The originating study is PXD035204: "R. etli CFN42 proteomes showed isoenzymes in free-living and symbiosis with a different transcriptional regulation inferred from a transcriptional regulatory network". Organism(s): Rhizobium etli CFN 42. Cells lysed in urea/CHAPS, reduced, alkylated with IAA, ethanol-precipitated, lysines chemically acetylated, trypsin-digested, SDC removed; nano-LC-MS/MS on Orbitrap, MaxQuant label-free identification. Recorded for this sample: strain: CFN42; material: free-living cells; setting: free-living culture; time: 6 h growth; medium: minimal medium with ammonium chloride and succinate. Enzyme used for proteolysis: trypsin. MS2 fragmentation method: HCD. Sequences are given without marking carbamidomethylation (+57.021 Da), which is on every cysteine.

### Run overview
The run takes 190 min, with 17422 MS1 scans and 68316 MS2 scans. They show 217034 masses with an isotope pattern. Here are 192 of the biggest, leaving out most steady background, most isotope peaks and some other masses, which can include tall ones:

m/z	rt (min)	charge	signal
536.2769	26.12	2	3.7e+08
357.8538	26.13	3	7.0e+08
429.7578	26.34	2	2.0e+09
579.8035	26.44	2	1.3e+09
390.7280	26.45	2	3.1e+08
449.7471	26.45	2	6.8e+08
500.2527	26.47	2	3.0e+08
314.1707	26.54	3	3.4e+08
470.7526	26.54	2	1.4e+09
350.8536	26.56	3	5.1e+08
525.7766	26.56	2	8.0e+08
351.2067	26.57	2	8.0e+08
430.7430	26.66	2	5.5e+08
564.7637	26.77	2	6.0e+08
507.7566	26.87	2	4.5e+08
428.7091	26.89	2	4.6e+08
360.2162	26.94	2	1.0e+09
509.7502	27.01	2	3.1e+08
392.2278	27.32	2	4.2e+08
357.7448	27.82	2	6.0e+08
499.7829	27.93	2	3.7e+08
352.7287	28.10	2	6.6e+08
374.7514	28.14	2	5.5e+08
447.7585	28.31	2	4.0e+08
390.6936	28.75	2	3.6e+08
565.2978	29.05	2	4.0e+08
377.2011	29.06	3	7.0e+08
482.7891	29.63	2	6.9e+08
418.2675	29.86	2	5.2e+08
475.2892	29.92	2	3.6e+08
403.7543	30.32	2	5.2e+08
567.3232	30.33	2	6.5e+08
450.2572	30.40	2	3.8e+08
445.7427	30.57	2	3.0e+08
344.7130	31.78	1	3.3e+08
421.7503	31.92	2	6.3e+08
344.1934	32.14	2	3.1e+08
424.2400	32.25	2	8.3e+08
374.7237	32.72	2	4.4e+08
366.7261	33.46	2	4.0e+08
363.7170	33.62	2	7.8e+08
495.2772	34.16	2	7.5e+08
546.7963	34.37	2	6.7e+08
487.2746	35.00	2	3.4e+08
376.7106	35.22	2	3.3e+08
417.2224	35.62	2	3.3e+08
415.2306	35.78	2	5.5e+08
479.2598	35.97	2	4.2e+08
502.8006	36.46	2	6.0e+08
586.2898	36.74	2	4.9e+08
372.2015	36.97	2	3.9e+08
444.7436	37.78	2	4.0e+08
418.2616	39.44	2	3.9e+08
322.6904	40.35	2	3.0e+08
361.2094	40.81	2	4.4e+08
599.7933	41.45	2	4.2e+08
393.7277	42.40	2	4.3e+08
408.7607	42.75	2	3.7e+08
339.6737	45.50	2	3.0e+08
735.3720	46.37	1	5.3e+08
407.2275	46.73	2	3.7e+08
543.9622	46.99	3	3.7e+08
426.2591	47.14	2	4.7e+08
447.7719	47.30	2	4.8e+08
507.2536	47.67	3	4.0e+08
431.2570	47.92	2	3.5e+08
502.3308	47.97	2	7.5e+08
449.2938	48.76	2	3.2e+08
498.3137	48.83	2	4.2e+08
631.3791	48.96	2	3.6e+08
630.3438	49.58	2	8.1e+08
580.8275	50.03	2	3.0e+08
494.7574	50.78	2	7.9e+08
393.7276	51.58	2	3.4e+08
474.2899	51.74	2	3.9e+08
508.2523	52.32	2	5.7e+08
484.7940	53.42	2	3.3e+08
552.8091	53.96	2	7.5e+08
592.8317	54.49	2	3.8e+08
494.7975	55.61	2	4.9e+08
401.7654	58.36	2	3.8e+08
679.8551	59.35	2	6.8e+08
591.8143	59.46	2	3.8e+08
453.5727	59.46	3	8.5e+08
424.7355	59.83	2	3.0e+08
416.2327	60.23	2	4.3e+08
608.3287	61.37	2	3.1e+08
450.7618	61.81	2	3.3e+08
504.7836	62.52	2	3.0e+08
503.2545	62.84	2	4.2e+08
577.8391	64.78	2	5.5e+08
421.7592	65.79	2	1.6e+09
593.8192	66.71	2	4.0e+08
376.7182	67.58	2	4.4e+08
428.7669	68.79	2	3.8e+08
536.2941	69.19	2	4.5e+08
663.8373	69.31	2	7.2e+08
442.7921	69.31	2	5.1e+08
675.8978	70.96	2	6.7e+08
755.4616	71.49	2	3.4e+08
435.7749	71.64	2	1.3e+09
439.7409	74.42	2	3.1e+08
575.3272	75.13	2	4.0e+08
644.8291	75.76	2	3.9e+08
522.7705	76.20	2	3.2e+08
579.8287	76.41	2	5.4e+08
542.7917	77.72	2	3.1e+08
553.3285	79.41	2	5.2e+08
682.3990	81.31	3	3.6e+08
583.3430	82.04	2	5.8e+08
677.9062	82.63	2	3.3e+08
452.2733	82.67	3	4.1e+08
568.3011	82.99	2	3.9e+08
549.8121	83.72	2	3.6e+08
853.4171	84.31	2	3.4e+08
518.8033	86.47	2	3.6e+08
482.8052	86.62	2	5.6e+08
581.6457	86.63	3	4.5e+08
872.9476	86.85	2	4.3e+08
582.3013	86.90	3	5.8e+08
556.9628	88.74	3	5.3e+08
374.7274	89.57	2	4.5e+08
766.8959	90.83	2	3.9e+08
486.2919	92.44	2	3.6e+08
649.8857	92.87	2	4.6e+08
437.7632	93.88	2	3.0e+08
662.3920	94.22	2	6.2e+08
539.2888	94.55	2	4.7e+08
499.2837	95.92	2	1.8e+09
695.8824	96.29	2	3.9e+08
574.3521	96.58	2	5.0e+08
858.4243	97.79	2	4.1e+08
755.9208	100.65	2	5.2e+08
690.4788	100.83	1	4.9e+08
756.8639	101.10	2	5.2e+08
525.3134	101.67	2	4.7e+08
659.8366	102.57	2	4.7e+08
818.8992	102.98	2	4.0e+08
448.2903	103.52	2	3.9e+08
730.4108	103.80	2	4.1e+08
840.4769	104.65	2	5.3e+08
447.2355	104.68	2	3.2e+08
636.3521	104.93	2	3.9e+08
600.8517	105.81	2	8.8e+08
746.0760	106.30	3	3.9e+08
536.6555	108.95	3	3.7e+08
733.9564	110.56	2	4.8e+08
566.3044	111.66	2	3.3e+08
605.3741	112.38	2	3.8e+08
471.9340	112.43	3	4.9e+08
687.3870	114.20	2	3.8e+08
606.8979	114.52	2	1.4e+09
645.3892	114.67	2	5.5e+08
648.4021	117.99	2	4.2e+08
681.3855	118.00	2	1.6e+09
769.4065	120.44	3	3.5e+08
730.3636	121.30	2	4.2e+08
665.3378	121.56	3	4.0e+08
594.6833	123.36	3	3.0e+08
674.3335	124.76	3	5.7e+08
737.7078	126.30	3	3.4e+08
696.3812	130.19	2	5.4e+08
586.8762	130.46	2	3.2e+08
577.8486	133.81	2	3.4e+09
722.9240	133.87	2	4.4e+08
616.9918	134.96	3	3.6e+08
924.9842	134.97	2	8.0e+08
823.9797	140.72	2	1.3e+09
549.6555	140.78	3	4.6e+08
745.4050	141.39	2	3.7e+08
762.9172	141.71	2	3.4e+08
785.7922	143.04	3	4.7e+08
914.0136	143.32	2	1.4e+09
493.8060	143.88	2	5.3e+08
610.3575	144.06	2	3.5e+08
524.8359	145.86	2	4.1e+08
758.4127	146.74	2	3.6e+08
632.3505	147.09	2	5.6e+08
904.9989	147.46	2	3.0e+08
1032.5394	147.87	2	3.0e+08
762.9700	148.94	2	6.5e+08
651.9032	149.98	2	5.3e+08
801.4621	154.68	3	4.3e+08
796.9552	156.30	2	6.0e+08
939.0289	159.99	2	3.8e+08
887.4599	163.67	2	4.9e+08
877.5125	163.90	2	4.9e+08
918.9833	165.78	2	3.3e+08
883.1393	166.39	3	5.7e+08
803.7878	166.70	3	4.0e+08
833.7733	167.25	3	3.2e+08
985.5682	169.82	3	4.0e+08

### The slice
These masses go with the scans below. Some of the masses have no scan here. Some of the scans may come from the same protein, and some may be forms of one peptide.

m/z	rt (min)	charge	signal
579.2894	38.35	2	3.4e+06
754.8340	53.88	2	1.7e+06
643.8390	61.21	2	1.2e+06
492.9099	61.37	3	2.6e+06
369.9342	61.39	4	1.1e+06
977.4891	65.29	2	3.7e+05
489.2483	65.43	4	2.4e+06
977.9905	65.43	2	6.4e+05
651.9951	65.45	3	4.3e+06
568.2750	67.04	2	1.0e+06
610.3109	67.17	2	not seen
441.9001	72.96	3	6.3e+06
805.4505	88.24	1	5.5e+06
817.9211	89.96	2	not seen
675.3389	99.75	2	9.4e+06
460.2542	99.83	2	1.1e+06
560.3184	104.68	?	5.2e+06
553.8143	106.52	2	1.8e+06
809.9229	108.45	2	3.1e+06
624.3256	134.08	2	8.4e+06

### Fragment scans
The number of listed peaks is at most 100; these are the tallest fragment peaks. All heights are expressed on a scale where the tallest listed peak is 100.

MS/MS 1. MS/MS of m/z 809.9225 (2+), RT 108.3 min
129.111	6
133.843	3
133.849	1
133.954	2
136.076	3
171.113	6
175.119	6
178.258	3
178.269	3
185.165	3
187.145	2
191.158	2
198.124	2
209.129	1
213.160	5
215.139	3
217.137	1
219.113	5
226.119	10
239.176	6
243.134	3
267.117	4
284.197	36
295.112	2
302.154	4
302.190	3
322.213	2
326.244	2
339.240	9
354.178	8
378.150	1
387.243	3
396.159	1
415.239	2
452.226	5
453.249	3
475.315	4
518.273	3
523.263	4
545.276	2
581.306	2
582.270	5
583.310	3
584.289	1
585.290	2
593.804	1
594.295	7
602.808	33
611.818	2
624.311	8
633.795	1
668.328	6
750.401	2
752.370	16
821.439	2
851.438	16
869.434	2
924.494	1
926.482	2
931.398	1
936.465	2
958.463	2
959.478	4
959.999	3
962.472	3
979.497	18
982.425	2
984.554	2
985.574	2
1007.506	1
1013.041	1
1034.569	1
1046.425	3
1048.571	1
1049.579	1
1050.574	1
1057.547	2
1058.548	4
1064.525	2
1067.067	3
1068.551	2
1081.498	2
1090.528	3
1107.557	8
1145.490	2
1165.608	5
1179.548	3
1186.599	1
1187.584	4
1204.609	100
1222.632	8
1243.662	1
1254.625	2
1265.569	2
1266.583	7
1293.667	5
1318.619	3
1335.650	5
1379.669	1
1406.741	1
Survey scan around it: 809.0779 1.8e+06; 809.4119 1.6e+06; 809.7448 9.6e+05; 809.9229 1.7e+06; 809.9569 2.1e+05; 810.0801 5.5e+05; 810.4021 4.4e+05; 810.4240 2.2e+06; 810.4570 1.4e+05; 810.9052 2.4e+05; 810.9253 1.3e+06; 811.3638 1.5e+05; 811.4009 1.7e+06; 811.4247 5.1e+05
Ion assignments: y1 +R at 175.119, y4 +GGY at 452.226, y5 +A at 523.263, y6 +T at 624.311, y7 +Q at 752.370, y8 +V at 851.438, y9 +Q at 979.497, y10 +Q at 1107.557, y11 +P at 1204.609, y11 2+ at 602.808, y12 +M at 1335.650, y12 2+ at 668.328, b2 +IG at 171.113, b3 +L at 284.197, b4 +M at 415.239, y9-NH3 at 962.472, y10-NH3 at 1090.528, y10-H2O 2+ at 545.276, y11-H2O at 1186.599, y11-NH3 at 1187.584, y11-H2O 2+ at 593.804, y11-NH3 2+ at 594.295, y12-NH3 at 1318.619, b7-H2O at 750.401, a4 at 387.243, PQ-CO internal at 198.124, PQ internal at 226.119, GLM internal at 302.154, PQQ internal at 354.178, PQQV internal at 453.249, PQQVQ internal at 581.306, imm(Y) at 136.076
Proposed peptides:
- IGLMPQQVQTAGGYR | 0.99

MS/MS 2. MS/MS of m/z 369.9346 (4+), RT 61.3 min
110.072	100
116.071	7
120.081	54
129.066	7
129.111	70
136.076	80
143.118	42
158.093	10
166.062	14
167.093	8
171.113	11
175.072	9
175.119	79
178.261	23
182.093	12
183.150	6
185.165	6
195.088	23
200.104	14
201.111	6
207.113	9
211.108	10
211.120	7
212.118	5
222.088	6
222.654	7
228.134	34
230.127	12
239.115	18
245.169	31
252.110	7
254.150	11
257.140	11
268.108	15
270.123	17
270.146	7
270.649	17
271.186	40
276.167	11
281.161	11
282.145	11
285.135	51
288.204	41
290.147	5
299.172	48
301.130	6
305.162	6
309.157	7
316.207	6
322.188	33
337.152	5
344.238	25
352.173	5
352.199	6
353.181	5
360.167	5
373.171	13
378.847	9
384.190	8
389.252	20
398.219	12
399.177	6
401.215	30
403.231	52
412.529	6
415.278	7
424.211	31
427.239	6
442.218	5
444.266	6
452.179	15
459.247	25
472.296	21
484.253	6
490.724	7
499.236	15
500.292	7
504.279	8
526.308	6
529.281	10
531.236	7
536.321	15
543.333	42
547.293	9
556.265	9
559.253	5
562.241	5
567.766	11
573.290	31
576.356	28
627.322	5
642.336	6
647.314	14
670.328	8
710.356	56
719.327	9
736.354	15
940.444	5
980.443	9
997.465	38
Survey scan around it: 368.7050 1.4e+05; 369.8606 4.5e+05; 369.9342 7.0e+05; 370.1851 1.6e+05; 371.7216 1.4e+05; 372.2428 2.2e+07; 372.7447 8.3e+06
Ion assignments: y1 +R at 175.119, y2 +F at 322.188, y3 +H at 459.247, y3 2+ at 230.127, y4 +N at 573.290, y5 +Y at 736.354, y6 2+ +F at 442.218, y7 +G at 940.444, y8 +G at 997.465, y8 2+ at 499.236, y9 2+ +H at 567.766, y9 3+ at 378.847, y10 3+ +T at 412.529, y12 4+ +GL at 352.173, b2 +AG at 129.066, y1-NH3 at 158.093, y2-NH3 at 305.162, y4-NH3 at 556.265, y5-NH3 at 719.327, y5-NH3 2+ at 360.167, y8-NH3 at 980.443, y8-NH3 2+ at 490.724, y9-NH3 2+ at 559.253, HGG internal at 252.110, LTH internal at 352.199, NHF internal at 399.177, FYNH internal at 562.241, imm(H) at 110.072, imm(F) at 120.081, imm(Y) at 136.076
Proposed peptides:
- AGLTHGGFYNHFR | 0.99

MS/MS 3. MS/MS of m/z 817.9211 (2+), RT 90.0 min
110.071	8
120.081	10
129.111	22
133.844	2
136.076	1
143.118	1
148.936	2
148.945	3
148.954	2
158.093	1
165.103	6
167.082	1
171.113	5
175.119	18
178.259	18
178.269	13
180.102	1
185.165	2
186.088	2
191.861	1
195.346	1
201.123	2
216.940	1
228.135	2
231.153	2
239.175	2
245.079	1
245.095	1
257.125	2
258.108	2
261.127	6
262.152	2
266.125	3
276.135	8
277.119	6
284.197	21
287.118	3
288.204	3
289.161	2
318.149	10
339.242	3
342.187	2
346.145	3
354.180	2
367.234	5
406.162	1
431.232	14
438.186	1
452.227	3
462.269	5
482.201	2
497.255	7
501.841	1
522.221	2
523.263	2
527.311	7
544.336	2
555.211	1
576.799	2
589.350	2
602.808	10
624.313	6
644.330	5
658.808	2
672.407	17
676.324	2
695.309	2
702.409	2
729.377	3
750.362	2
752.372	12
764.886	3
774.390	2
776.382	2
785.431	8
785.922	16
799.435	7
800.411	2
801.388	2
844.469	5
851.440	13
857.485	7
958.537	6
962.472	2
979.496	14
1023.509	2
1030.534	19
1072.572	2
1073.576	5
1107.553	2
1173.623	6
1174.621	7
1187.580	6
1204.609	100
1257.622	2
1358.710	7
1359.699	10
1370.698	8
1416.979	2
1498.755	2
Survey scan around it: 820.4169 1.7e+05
Compared with scan 1, the neutral mass is about 16.00 Da heavier. Recurring here: scan 1's y5, y6, y7, y8, y9, y10, y11 and y11 2+. Moved by the same mass, divided by the ion's charge: scan 1's b4 to 431.232, y12 2+ to 676.324.
Ion assignments: y1 +R at 175.119, y4 +GGY at 452.227, y5 +A at 523.263, y6 +T at 624.313, y7 +Q at 752.372, y8 +V at 851.440, y9 +Q at 979.496, y10 +Q at 1107.553, y11 +P at 1204.609, y11 2+ at 602.808, y12 2+ +M[Oxidation] at 676.324, b2 +IG at 171.113, b3 +L at 284.197, b4 +M[Oxidation] at 431.232, y1-NH3 at 158.093, y9-NH3 at 962.472, y11-NH3 at 1187.580, y12-CH4SO 2+ at 644.330, b4-CH4SO at 367.234, a2 at 143.118, p-CH4SO 2+ at 785.922, AGG internal at 186.088, GLM[Oxidation] internal at 318.149, PQQ internal at 354.180, imm(Y) at 136.076
Proposed peptides:
- IGLM[Oxidation]PQQVQTAGGYR | 0.99

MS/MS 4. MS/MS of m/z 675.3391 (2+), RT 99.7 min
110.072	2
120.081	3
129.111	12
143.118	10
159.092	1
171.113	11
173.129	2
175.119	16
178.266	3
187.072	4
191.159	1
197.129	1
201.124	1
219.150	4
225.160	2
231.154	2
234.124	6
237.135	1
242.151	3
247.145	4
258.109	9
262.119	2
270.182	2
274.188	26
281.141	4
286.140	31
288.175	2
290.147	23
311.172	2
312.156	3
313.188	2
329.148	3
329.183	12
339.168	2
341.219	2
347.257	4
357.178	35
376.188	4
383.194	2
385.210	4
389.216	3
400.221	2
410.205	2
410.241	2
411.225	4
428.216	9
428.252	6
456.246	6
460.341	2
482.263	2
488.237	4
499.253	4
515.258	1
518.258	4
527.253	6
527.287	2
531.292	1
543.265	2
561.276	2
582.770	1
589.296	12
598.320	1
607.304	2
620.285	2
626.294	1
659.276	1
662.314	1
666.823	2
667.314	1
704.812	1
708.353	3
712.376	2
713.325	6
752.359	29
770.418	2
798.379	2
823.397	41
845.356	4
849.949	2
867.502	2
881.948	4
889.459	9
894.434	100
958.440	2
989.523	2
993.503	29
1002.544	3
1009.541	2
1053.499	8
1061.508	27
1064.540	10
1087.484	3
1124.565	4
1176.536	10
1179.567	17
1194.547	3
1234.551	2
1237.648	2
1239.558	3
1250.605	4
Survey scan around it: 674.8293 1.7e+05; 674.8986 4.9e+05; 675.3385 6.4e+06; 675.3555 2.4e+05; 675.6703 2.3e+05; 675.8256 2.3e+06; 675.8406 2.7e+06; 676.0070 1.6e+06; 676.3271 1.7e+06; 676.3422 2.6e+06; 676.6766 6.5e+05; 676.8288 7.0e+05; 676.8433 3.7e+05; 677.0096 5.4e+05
Ion assignments: y1 +R at 175.119, y2 +V at 274.188, y3 +D at 389.216, y4 +E at 518.258, y5 +A at 589.296, y6 +Y at 752.359, y7 +A at 823.397, y8 +A at 894.434, y9 +V at 993.503, y10 +A at 1064.540, y11 +D at 1179.567, y12 +A at 1250.605, b2 +VA at 171.113, b3 +D at 286.140, b4 +A at 357.178, b5 +V at 456.246, b6 +A at 527.287, b7 +A at 598.320, b4-H2O at 339.168, a2 at 143.118, a4 at 329.183, a5 at 428.252, p-NH3 2+ at 666.823, AD internal at 187.072, AVA internal at 242.151, ADA internal at 258.109, AVAA internal at 313.188
Proposed peptides:
- VADAVAAYAEDVR | 0.99
Probable second peptide in the scan: VFEIWDRDDR [z=2] - b2 at 247.145, y2 at 290.147, b3 at 376.188, y4 at 561.276, b8 at 1061.508, b9 at 1176.536

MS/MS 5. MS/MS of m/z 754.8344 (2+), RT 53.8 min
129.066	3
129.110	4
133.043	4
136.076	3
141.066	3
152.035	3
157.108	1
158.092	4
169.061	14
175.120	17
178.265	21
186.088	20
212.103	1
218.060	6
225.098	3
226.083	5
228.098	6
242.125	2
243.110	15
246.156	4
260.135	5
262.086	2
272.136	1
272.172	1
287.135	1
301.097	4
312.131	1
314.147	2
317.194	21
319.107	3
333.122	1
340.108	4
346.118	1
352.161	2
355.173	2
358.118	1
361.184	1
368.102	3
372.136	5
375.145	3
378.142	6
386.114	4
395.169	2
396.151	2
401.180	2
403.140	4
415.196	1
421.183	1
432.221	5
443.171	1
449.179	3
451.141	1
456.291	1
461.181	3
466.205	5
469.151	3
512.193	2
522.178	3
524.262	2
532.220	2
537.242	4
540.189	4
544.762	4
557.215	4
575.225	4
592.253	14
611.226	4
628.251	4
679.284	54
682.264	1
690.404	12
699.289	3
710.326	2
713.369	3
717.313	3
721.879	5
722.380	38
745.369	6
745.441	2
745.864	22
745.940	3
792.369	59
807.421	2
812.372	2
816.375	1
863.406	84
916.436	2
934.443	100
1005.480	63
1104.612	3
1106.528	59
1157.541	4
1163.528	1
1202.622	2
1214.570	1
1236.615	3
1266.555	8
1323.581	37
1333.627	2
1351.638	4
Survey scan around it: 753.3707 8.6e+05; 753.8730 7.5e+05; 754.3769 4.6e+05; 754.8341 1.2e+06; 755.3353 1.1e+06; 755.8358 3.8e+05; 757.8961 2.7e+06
Ion assignments: y1 +R at 175.120, y2 +A at 246.156, y3 +A at 317.194, y4 +D at 432.221, y5 +C at 592.253, y6 +S at 679.284, y7 +L at 792.369, y8 +A at 863.406, y9 +A at 934.443, y10 +A at 1005.480, y11 +T at 1106.528, y12 +C at 1266.555, y13 +G at 1323.581, b2 +GQ at 186.088, b3 +G at 243.110, b4 +C at 403.140, b6 +TA at 575.225, y1-H2O at 157.108, y4-NH3 at 415.196, y9-H2O at 916.436, y11-H2O 2+ at 544.762, y14-H2O 2+ at 717.313, b2-NH3 at 169.061, b3-H2O at 225.098, b3-NH3 at 226.083, b4-NH3 at 386.114, b6-H2O at 557.215, b7-H2O at 628.251, b8-H2O at 699.289, b9-H2O at 812.372, a2 at 158.092, a4 at 375.145, GC internal at 218.060, CT internal at 262.086, GCT-H2O internal at 301.097, GCT internal at 319.107, CTA internal at 333.122, QGC internal at 346.118, imm(C(cam)) at 133.043
Proposed peptides:
- GQGCTAAALSCDAAR | 0.99

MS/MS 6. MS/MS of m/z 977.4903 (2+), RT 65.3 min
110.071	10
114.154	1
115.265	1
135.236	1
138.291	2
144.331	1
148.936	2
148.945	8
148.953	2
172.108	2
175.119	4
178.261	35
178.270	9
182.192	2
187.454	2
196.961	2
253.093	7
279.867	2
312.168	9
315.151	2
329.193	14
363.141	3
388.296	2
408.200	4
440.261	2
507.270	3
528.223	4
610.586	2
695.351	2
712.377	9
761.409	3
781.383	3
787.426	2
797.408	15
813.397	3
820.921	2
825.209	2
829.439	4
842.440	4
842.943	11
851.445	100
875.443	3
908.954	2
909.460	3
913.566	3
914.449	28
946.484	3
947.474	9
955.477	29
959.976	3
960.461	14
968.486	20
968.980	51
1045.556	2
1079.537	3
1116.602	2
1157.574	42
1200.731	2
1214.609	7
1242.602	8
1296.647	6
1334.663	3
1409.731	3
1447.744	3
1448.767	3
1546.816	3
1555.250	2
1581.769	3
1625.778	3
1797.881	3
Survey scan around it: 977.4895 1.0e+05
Ion assignments: y1 +R at 175.119, y3 +PG at 329.193, y7 at 712.377, y8 +Y at 875.443, y11 +PAN at 1157.574, y14 2+ +FLR at 787.426, y15 2+ +Q at 851.445, y16 2+ +D at 908.954, b2 +HD at 253.093, b4 +QF at 528.223, b6 +LR at 797.408, b9 +PAN at 1079.537, b10 +Y at 1242.602, b14 at 1625.778, b14 2+ at 813.397, y3-NH3 at 312.168, y7-NH3 at 695.351, y12-NH3 at 1296.647, y13-NH3 at 1409.731, y15-H2O 2+ at 842.440, y15-NH3 2+ at 842.943, b3-H2O at 363.141, b8-H2O at 947.474, a10 at 1214.609, p-H2O 2+ at 968.486, p-NH3 2+ at 968.980, imm(H) at 110.071, y16 2+ isotope at 909.460
Proposed peptides:
- HDQFLRPANYPQGTPGR | 0.99

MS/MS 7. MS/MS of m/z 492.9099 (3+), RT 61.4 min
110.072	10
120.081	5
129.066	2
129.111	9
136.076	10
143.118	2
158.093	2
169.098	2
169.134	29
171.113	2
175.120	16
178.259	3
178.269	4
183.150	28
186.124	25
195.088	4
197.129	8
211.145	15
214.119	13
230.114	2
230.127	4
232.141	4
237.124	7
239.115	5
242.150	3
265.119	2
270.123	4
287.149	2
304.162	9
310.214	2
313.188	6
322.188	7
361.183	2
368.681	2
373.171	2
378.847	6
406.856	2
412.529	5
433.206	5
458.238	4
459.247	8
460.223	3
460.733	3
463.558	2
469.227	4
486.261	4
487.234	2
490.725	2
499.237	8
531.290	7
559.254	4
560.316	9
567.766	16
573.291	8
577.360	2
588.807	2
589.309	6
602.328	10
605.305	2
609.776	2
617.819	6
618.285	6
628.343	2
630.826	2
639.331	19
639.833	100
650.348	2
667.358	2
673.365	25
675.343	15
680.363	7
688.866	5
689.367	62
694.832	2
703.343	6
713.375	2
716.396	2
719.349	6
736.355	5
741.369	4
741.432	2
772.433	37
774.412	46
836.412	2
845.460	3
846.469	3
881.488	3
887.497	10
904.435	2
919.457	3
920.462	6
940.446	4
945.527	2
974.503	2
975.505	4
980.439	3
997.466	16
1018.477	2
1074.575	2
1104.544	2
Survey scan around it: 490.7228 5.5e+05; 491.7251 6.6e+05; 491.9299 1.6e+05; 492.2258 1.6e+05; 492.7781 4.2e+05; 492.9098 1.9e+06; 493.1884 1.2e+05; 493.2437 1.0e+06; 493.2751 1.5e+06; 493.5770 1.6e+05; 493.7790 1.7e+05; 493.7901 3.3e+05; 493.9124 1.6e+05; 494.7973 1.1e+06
Same neutral mass as scan 2, at another charge and at about the same time. Recurring here: that scan's y3 2+, y4, y5, y7, y8, y8 2+, y9 2+ and y10 3+.
Ion assignments: y1 +R at 175.120, y2 +F at 322.188, y3 +H at 459.247, y3 2+ at 230.127, y4 +N at 573.291, y4 2+ at 287.149, y5 +Y at 736.355, y5 2+ at 368.681, y7 +GF at 940.446, y8 +G at 997.466, y8 2+ at 499.237, y9 2+ +H at 567.766, y10 2+ +T at 618.285, y10 3+ at 412.529, y12 2+ +GL at 703.343, b2 +AG at 129.066, b3 +L at 242.150, b8 at 741.369, b9 +Y at 904.435, b10 +N at 1018.477, y1-NH3 at 158.093, y8-NH3 at 980.439, y8-NH3 2+ at 490.725, y9-NH3 2+ at 559.254, y10-NH3 2+ at 609.776, y12-NH3 2+ at 694.832, a8 at 713.375, p-NH3 3+ at 487.234, imm(H) at 110.072, imm(F) at 120.081, imm(Y) at 136.076
Proposed peptides:
- AGLTHGGFYNHFR | 0.99

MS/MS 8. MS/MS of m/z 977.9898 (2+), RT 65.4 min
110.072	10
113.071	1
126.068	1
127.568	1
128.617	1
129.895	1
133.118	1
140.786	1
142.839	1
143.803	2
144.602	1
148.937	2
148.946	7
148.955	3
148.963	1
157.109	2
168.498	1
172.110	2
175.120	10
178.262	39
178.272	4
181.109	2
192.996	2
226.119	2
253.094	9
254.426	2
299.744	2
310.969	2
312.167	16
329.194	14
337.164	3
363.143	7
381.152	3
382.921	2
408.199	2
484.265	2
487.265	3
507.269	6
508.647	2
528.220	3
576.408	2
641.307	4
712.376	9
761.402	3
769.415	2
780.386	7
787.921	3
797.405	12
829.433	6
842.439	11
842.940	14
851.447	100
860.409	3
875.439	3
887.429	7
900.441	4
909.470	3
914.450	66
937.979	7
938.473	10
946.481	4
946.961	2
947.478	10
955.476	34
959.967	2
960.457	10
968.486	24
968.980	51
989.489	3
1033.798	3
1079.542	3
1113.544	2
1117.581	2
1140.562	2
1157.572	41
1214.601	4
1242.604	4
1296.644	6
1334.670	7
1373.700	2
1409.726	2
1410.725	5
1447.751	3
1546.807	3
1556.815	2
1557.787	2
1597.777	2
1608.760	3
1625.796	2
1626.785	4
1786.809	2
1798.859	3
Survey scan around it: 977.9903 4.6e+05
Ion assignments: y1 +R at 175.120, y3 +PG at 329.194, y5 +GT at 487.265, y7 +PQ at 712.376, y8 +Y at 875.439, y9 +N at 989.489, y11 +PA at 1157.572, y15 2+ at 851.447, b2 +HD at 253.094, b3 +Q at 381.152, b4 +F at 528.220, b5 +L at 641.307, b6 +R at 797.405, b9 +PAN at 1079.542, b10 +Y at 1242.604, b14 at 1625.796, y1-H2O at 157.109, y3-NH3 at 312.167, y12-NH3 at 1296.644, y13-NH3 at 1409.726, y15-H2O 2+ at 842.439, y15-NH3 2+ at 842.940, y16-NH3 2+ at 900.441, b3-H2O at 363.143, b6-NH3 at 780.386, b14-NH3 at 1608.760, a6 at 769.415, p-H2O 2+ at 968.486, p-NH3 2+ at 968.980, PQ internal at 226.119, imm(H) at 110.072, y13-NH3 isotope at 1410.725
Proposed peptides:
- HDQFLRPANYPQGTPGR picked at isotope +1 | 0.99

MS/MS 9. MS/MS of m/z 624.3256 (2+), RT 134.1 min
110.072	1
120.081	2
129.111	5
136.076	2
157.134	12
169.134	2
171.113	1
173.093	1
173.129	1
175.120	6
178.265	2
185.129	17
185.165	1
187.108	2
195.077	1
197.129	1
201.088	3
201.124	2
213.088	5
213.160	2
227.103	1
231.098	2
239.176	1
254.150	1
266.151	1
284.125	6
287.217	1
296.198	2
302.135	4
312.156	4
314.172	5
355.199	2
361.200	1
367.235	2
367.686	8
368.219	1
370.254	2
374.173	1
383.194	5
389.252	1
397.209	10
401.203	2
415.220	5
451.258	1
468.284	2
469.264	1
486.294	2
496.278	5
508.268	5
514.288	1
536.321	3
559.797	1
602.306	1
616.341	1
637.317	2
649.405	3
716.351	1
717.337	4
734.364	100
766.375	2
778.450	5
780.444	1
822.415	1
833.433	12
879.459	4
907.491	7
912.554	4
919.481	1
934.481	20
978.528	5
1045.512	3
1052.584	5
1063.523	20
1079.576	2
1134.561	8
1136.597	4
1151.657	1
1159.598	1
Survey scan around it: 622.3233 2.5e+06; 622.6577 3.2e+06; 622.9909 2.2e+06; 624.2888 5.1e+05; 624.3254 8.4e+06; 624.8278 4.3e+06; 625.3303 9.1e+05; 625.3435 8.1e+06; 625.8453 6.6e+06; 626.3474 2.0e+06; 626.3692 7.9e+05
Ion assignments: y1 +R at 175.120, y2 +W at 361.200, y3 +F at 508.268, y4 +E at 637.317, y5 +P at 734.364, y5 2+ at 367.686, y6 +V at 833.433, y7 +T at 934.481, y8 +E at 1063.523, y9 +A at 1134.561, b2 +LA at 185.129, b3 +E at 314.172, b4 +T at 415.220, b5 +V at 514.288, y5-H2O at 716.351, y5-NH3 at 717.337, y8-H2O at 1045.512, b4-H2O at 397.209, b5-H2O at 496.278, a2 at 157.134, a5 at 486.294, VP-CO internal at 169.134, AE-CO internal at 173.093, TV-CO internal at 173.129, VP internal at 197.129, AE internal at 201.088, TV internal at 201.124, ET-H2O internal at 213.088, PE internal at 227.103, ET internal at 231.098, AET-H2O internal at 284.125, AET internal at 302.135, PEF internal at 374.173, AETV internal at 401.203, imm(F) at 120.081
Proposed peptides:
- LAETVPEFWR | 0.99

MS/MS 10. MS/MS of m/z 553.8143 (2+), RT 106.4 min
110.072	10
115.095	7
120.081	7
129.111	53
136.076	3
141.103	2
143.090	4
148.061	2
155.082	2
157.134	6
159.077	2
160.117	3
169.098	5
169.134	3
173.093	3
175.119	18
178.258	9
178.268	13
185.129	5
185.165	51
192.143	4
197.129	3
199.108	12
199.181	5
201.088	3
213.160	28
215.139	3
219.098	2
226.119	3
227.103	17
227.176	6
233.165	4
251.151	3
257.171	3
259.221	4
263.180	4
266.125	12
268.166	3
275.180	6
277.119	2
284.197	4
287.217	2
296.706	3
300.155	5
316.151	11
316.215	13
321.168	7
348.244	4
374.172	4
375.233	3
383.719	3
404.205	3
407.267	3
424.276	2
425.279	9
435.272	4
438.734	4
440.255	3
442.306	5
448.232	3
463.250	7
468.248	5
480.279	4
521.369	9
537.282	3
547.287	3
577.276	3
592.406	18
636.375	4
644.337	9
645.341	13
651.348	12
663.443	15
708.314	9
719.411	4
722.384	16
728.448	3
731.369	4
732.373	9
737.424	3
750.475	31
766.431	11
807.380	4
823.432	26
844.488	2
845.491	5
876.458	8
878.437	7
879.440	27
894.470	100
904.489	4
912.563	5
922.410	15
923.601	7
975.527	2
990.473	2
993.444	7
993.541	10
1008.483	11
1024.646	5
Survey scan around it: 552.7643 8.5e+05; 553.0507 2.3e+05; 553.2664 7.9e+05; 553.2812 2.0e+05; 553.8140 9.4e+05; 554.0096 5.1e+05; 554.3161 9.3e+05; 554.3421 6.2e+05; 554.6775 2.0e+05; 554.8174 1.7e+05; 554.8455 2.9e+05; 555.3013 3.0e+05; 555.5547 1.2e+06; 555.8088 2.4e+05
Ion assignments: y1 +R at 175.119, y3 +LF at 435.272, y5 +SE at 651.348, y6 +A at 722.384, y7 +T at 823.432, y8 +A at 894.470, y9 +V at 993.541, b2 +IV at 213.160, b3 +A at 284.197, y4-NH3 at 547.287, y8-H2O at 876.458, y8-H2O 2+ at 438.734, y9-H2O at 975.527, a2 at 185.165, imm(F) at 120.081
Proposed peptides:
- IVATASELFR | 0.99

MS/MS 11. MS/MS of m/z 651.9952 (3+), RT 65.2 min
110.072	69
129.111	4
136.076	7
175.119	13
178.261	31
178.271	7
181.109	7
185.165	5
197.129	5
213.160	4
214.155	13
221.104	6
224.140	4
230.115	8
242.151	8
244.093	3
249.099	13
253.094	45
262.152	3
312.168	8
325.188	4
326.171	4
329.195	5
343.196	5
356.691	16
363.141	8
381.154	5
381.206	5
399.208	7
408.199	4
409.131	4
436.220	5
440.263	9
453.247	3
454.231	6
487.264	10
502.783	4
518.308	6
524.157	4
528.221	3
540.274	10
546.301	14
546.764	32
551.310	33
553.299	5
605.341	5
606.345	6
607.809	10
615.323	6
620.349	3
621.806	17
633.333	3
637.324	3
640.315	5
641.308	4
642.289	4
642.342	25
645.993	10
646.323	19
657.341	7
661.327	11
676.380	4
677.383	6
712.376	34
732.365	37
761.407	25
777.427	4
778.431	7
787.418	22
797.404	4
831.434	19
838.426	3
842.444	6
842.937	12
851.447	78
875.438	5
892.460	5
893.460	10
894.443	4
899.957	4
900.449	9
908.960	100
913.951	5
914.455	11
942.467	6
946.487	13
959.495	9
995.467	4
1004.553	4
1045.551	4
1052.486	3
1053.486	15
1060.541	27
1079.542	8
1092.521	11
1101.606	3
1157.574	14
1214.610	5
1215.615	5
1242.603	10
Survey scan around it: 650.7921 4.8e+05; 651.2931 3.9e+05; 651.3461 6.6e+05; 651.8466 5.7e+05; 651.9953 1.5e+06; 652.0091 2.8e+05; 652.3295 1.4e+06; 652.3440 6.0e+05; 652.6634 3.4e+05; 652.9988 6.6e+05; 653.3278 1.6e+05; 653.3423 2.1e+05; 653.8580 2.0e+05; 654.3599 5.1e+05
Same neutral mass as scan 6, at another charge and at about the same time. Shared peaks include scan 6's y1, y3, y7, y8, y11, y14 2+, y15 2+ and y16 2+.
Ion assignments: y1 +R at 175.119, y3 +PG at 329.195, y5 +GT at 487.264, y6 +Q at 615.323, y7 +P at 712.376, y7 2+ at 356.691, y8 +Y at 875.438, y11 +PAN at 1157.574, y12 2+ +R at 657.341, y14 2+ +FL at 787.418, y15 2+ +Q at 851.447, y16 2+ +D at 908.960, b2 +HD at 253.094, b3 +Q at 381.154, b4 +F at 528.221, b5 +L at 641.308, b6 +R at 797.404, b6 2+ at 399.208, b9 +PAN at 1079.542, b9 2+ at 540.274, b10 +Y at 1242.603, b10 2+ at 621.806, y3-NH3 at 312.168, y15-H2O 2+ at 842.444, y15-NH3 2+ at 842.937, y16-H2O 2+ at 899.957, y16-NH3 2+ at 900.449, b3-H2O at 363.141, b11-H2O 2+ at 661.327, a10 at 1214.610, p-H2O 3+ at 645.993, p-NH3 3+ at 646.323, DQ internal at 244.093, imm(H) at 110.072, imm(Y) at 136.076, a10 isotope at 1215.615
Proposed peptides:
- HDQFLRPANYPQGTPGR | 0.99
Probable second peptide in the scan: QLTQVADGNLSR [z=2] - b2 at 242.151, y2 at 262.152, b3 at 343.196, y5 at 546.301, y7 at 732.365, y8 at 831.434, y9 at 959.495, y10 at 1060.541

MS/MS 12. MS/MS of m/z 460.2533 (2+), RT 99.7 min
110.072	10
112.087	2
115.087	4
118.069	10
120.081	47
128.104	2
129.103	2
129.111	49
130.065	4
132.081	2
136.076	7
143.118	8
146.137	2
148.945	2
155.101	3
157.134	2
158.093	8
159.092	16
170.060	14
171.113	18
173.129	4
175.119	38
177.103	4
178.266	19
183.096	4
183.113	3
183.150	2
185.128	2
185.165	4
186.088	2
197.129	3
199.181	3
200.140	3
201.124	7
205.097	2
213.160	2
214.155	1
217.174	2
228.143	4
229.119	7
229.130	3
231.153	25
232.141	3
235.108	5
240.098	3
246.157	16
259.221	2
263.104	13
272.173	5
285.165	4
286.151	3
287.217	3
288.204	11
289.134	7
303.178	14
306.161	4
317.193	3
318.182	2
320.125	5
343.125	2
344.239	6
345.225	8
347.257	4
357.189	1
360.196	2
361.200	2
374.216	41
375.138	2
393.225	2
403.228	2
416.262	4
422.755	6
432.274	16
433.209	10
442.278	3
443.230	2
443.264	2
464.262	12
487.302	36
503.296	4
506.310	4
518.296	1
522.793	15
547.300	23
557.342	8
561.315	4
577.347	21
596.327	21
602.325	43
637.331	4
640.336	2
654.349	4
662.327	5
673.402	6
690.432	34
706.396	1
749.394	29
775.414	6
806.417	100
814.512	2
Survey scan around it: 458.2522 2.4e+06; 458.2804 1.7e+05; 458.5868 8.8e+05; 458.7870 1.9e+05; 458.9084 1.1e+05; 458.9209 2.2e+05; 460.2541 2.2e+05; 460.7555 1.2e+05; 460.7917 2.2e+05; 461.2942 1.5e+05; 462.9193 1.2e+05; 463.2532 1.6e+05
Ion assignments: y1 +R at 175.119, y2 +A at 246.157, y3 +G at 303.178, y4 +A at 374.216, y5 +I at 487.302, y6 +D at 602.325, y7 +F at 749.394, y8 +G at 806.417, b2 +IG at 171.113, b3 +F at 318.182, b4 +D at 433.209, y1-NH3 at 158.093, y2-NH3 at 229.130, y3-NH3 at 286.151, y4-NH3 at 357.189, a2 at 143.118, IA-CO internal at 157.134, GF-CO internal at 177.103, IA internal at 185.128, DI-CO internal at 201.124, GF internal at 205.097, DI internal at 229.119, FD-CO internal at 235.108, FD internal at 263.104, GFD internal at 320.125, imm(R-NH3) at 112.087, imm(F) at 120.081
Proposed peptides:
- IGFDIAGAR | 0.99

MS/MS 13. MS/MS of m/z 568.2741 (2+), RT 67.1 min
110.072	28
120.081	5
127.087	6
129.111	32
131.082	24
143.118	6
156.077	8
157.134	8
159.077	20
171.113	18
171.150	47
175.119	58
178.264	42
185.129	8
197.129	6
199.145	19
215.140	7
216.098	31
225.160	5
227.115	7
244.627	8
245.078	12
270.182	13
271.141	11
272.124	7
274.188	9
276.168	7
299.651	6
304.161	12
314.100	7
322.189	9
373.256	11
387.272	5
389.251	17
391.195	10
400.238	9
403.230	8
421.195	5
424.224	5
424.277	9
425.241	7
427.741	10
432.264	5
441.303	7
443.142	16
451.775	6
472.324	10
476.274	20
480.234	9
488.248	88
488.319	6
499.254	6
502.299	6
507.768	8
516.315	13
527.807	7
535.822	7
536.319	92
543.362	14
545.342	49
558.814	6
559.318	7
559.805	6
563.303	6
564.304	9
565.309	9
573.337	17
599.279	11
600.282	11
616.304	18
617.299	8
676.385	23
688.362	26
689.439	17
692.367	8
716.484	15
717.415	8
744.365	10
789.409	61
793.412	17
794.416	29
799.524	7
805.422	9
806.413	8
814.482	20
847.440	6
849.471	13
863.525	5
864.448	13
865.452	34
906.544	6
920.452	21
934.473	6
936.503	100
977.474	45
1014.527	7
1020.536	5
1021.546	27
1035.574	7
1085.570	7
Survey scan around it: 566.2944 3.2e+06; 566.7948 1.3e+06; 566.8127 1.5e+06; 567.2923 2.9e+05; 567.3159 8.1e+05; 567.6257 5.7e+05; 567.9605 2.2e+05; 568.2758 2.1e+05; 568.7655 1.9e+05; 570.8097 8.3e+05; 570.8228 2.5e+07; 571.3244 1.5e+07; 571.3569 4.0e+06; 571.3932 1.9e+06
Ion assignments: y1 +R at 175.119, y2 +V at 274.188, y3 +I at 387.272, y4 +D at 502.299, y5 +A at 573.337, y6 +D at 688.362, y7 +T at 789.409, y8 +M at 920.452, y9 +G at 977.474, b2 +SA at 159.077, b3 +G at 216.098, y9-H2O 2+ at 480.234, a2 at 131.082
Proposed peptides:
- SAGMTDADIVR | 0.99

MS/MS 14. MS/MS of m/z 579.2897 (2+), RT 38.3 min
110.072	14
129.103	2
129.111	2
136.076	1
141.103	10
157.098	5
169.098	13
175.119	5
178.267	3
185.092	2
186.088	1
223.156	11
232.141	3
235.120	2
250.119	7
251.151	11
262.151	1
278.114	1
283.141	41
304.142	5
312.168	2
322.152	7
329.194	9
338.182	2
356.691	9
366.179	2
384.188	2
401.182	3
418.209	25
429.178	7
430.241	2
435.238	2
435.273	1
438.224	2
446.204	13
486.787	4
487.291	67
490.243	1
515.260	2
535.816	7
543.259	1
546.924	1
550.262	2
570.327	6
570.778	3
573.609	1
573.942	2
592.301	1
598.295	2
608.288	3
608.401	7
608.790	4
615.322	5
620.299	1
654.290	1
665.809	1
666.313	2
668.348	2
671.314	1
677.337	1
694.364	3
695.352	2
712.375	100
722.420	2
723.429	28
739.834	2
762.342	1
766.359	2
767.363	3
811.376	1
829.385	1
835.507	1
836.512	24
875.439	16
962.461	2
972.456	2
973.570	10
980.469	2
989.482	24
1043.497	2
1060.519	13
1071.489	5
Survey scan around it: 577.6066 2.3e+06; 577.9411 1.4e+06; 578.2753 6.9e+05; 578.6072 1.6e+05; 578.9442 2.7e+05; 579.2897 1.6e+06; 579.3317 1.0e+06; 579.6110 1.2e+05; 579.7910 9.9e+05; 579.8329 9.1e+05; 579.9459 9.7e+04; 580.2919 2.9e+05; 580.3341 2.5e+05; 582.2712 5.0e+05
Compared with scan 11, this peptide measures about 796.40 Da lighter. The peaks in common include that scan's y1, y3, y6, y7, y7 2+ and y8. Shifted by that mass: scan 11's b9 to 283.141 (b3 here), b10 to 446.204 (b4 here).
Ion assignments: y1 +R at 175.119, y2 +G at 232.141, y3 +P at 329.194, y4 +T at 430.241, y6 +QG at 615.322, y7 +P at 712.375, y7 2+ at 356.691, y8 +Y at 875.439, y8 2+ at 438.224, y9 +N at 989.482, y10 +A at 1060.519, b2 +PA at 169.098, b3 +N at 283.141, b4 +Y at 446.204, b5 +P at 543.259, b6 +Q at 671.314, b8 +GT at 829.385, y3-NH3 at 312.168, y6-NH3 at 598.295, y7-H2O at 694.364, y7-NH3 at 695.352, y9-NH3 at 972.456, y10-NH3 at 1043.497, b4-NH3 at 429.178, b6-NH3 at 654.290, b8-H2O at 811.376, a2 at 141.103, a4 at 418.209, a5 at 515.260, p-NH3 2+ at 570.778, AN internal at 186.088, NY-CO internal at 250.119, NY internal at 278.114, PQGT internal at 384.188, imm(Y) at 136.076
Proposed peptides:
- PANYPQGTPGR | 0.99

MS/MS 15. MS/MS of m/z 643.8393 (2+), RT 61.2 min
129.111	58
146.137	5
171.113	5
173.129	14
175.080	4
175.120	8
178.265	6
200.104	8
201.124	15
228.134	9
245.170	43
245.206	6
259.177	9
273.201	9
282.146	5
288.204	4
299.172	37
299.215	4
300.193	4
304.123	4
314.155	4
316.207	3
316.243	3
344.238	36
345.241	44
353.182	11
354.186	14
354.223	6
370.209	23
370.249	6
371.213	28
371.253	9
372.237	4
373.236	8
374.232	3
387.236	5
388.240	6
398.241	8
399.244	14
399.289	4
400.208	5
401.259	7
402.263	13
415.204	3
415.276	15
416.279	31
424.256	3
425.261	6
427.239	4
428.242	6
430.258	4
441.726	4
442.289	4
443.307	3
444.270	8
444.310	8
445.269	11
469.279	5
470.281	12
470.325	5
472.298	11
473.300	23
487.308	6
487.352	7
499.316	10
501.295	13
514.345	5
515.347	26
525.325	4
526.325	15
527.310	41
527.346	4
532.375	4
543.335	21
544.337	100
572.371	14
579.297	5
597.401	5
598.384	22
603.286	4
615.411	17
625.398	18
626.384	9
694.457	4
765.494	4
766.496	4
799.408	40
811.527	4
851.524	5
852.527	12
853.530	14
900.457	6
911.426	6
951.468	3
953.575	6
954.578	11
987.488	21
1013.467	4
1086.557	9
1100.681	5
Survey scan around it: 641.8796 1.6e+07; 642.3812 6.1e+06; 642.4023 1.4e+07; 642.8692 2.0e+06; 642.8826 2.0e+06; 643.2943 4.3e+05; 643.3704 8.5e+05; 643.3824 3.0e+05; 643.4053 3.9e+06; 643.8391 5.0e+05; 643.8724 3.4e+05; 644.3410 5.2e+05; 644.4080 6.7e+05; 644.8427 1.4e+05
Ion assignments: y1 +R at 175.120, y5 at 603.286, y7 +PV at 799.408, y7 2+ at 400.208, y8 +T at 900.457, y9 +S at 987.488, y10 +V at 1086.557, b2 +SI at 201.124, b3 +V at 300.193, y8-H2O 2+ at 441.726, a2 at 173.129
Proposed peptides:
- SIVSTPVGNEQR | 0.90

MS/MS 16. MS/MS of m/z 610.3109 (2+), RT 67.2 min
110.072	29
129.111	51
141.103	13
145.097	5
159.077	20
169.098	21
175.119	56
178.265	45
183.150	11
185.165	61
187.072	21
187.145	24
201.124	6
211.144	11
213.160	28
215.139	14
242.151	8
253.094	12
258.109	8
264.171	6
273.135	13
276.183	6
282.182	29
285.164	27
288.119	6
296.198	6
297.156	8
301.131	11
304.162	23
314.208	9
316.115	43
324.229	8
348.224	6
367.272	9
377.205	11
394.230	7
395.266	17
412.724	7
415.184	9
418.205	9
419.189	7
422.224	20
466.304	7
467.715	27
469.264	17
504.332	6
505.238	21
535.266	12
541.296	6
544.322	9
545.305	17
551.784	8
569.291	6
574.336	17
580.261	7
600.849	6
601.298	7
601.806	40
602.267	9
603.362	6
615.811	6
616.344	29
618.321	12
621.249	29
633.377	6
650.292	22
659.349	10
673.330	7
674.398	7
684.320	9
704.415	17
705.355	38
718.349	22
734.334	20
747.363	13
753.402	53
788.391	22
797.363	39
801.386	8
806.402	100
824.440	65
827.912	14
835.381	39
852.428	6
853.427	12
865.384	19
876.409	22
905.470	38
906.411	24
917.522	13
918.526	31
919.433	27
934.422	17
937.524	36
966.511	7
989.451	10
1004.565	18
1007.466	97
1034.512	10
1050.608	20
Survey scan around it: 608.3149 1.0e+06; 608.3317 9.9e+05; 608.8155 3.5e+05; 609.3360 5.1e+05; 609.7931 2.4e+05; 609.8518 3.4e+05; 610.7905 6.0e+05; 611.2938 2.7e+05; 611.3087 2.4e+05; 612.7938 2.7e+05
Ion assignments: y1 +R at 175.119, y2 +E at 304.162, y3 +D at 419.189, y5 +SD at 621.249, y6 +L at 734.334, y7 +T at 835.381, y8 +A at 906.411, y9 +T at 1007.466, b2 +VI at 213.160, b3 +T at 314.208, y9-H2O at 989.451, b3-H2O at 296.198, a2 at 185.165, p-NH3 2+ at 601.806
Proposed peptides:
- VITATLSDDER | 0.99
Probable second peptide in the scan: APIIAHAAALDR [z=2] - b2 at 169.098, b3 at 282.182, b4 at 395.266, b5 at 466.304, y5 at 545.305, b6 at 603.362, y6 at 616.344, b7 at 674.398, y7 at 753.402, y8 at 824.440, y9 at 937.524, y10 at 1050.608

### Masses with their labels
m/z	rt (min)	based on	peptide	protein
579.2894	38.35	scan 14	PANYPQGTPGR	Hypothetical conserved protein (Q2K4K8)
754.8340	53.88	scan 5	GQGCTAAALSCDAAR	Transcriptional regulator protein, TetR family (Q2KD04)
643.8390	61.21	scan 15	SIVSTPVGNEQR	Hypothetical conserved protein (Q2K7Z5)
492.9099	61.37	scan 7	AGLTHGGFYNHFR	Transcriptional regulator protein, TetR family (Q2KD04)
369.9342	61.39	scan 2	AGLTHGGFYNHFR	Transcriptional regulator protein, TetR family (Q2KD04)
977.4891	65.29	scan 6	HDQFLRPANYPQGTPGR	Hypothetical conserved protein (Q2K4K8)
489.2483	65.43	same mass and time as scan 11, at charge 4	HDQFLRPANYPQGTPGR	Hypothetical conserved protein (Q2K4K8)
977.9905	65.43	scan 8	HDQFLRPANYPQGTPGR picked at isotope +1	Hypothetical conserved protein (Q2K4K8)
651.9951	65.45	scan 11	HDQFLRPANYPQGTPGR	Hypothetical conserved protein (Q2K4K8)
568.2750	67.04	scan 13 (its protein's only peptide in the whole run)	SAGMTDADIVR	Hypothetical conserved protein (Q2K0L4) (rests on one peptide)
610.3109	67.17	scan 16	VITATLSDDER	Hypothetical conserved protein (Q2K7Z5)
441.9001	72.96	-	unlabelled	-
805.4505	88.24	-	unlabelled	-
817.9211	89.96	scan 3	IGLM[Oxidation]PQQVQTAGGYR	panB
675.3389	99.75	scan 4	VADAVAAYAEDVR	panB
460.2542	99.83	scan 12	IGFDIAGAR	Hypothetical conserved protein (Q2K7Z5)
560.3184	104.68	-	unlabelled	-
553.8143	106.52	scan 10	IVATASELFR	Transcriptional regulator protein, TetR family (Q2KD04)
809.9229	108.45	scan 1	IGLMPQQVQTAGGYR	panB
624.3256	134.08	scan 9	LAETVPEFWR	Hypothetical conserved protein (Q2K4K8)

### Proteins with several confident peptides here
- Scans 1, 3 and 4: 2 peptides of 3-methyl-2-oxobutanoate hydroxymethyltransferase (panB, Q2JZU0). These scans cover residues 143-157 and 246-258 of its 273 residues.
- Scans 2, 5, 7 and 10: 3 peptides of Transcriptional regulator protein, TetR family (RHE_CH00461, Q2KD04). These scans cover residues 15-24, 40-52 and 95-109 of its 193 residues.
- Scans 6, 8, 9, 11 and 14: 3 peptides of Hypothetical conserved protein (RHE_CH03472, Q2K4K8). These scans cover residues 74-90 and 257-266 of its 266 residues.
- Scans 12, 15 and 16: 3 peptides of Hypothetical conserved protein (RHE_CH02261, Q2K7Z5). These scans cover residues 524-532, 718-728 and 993-1004 of its 1132 residues.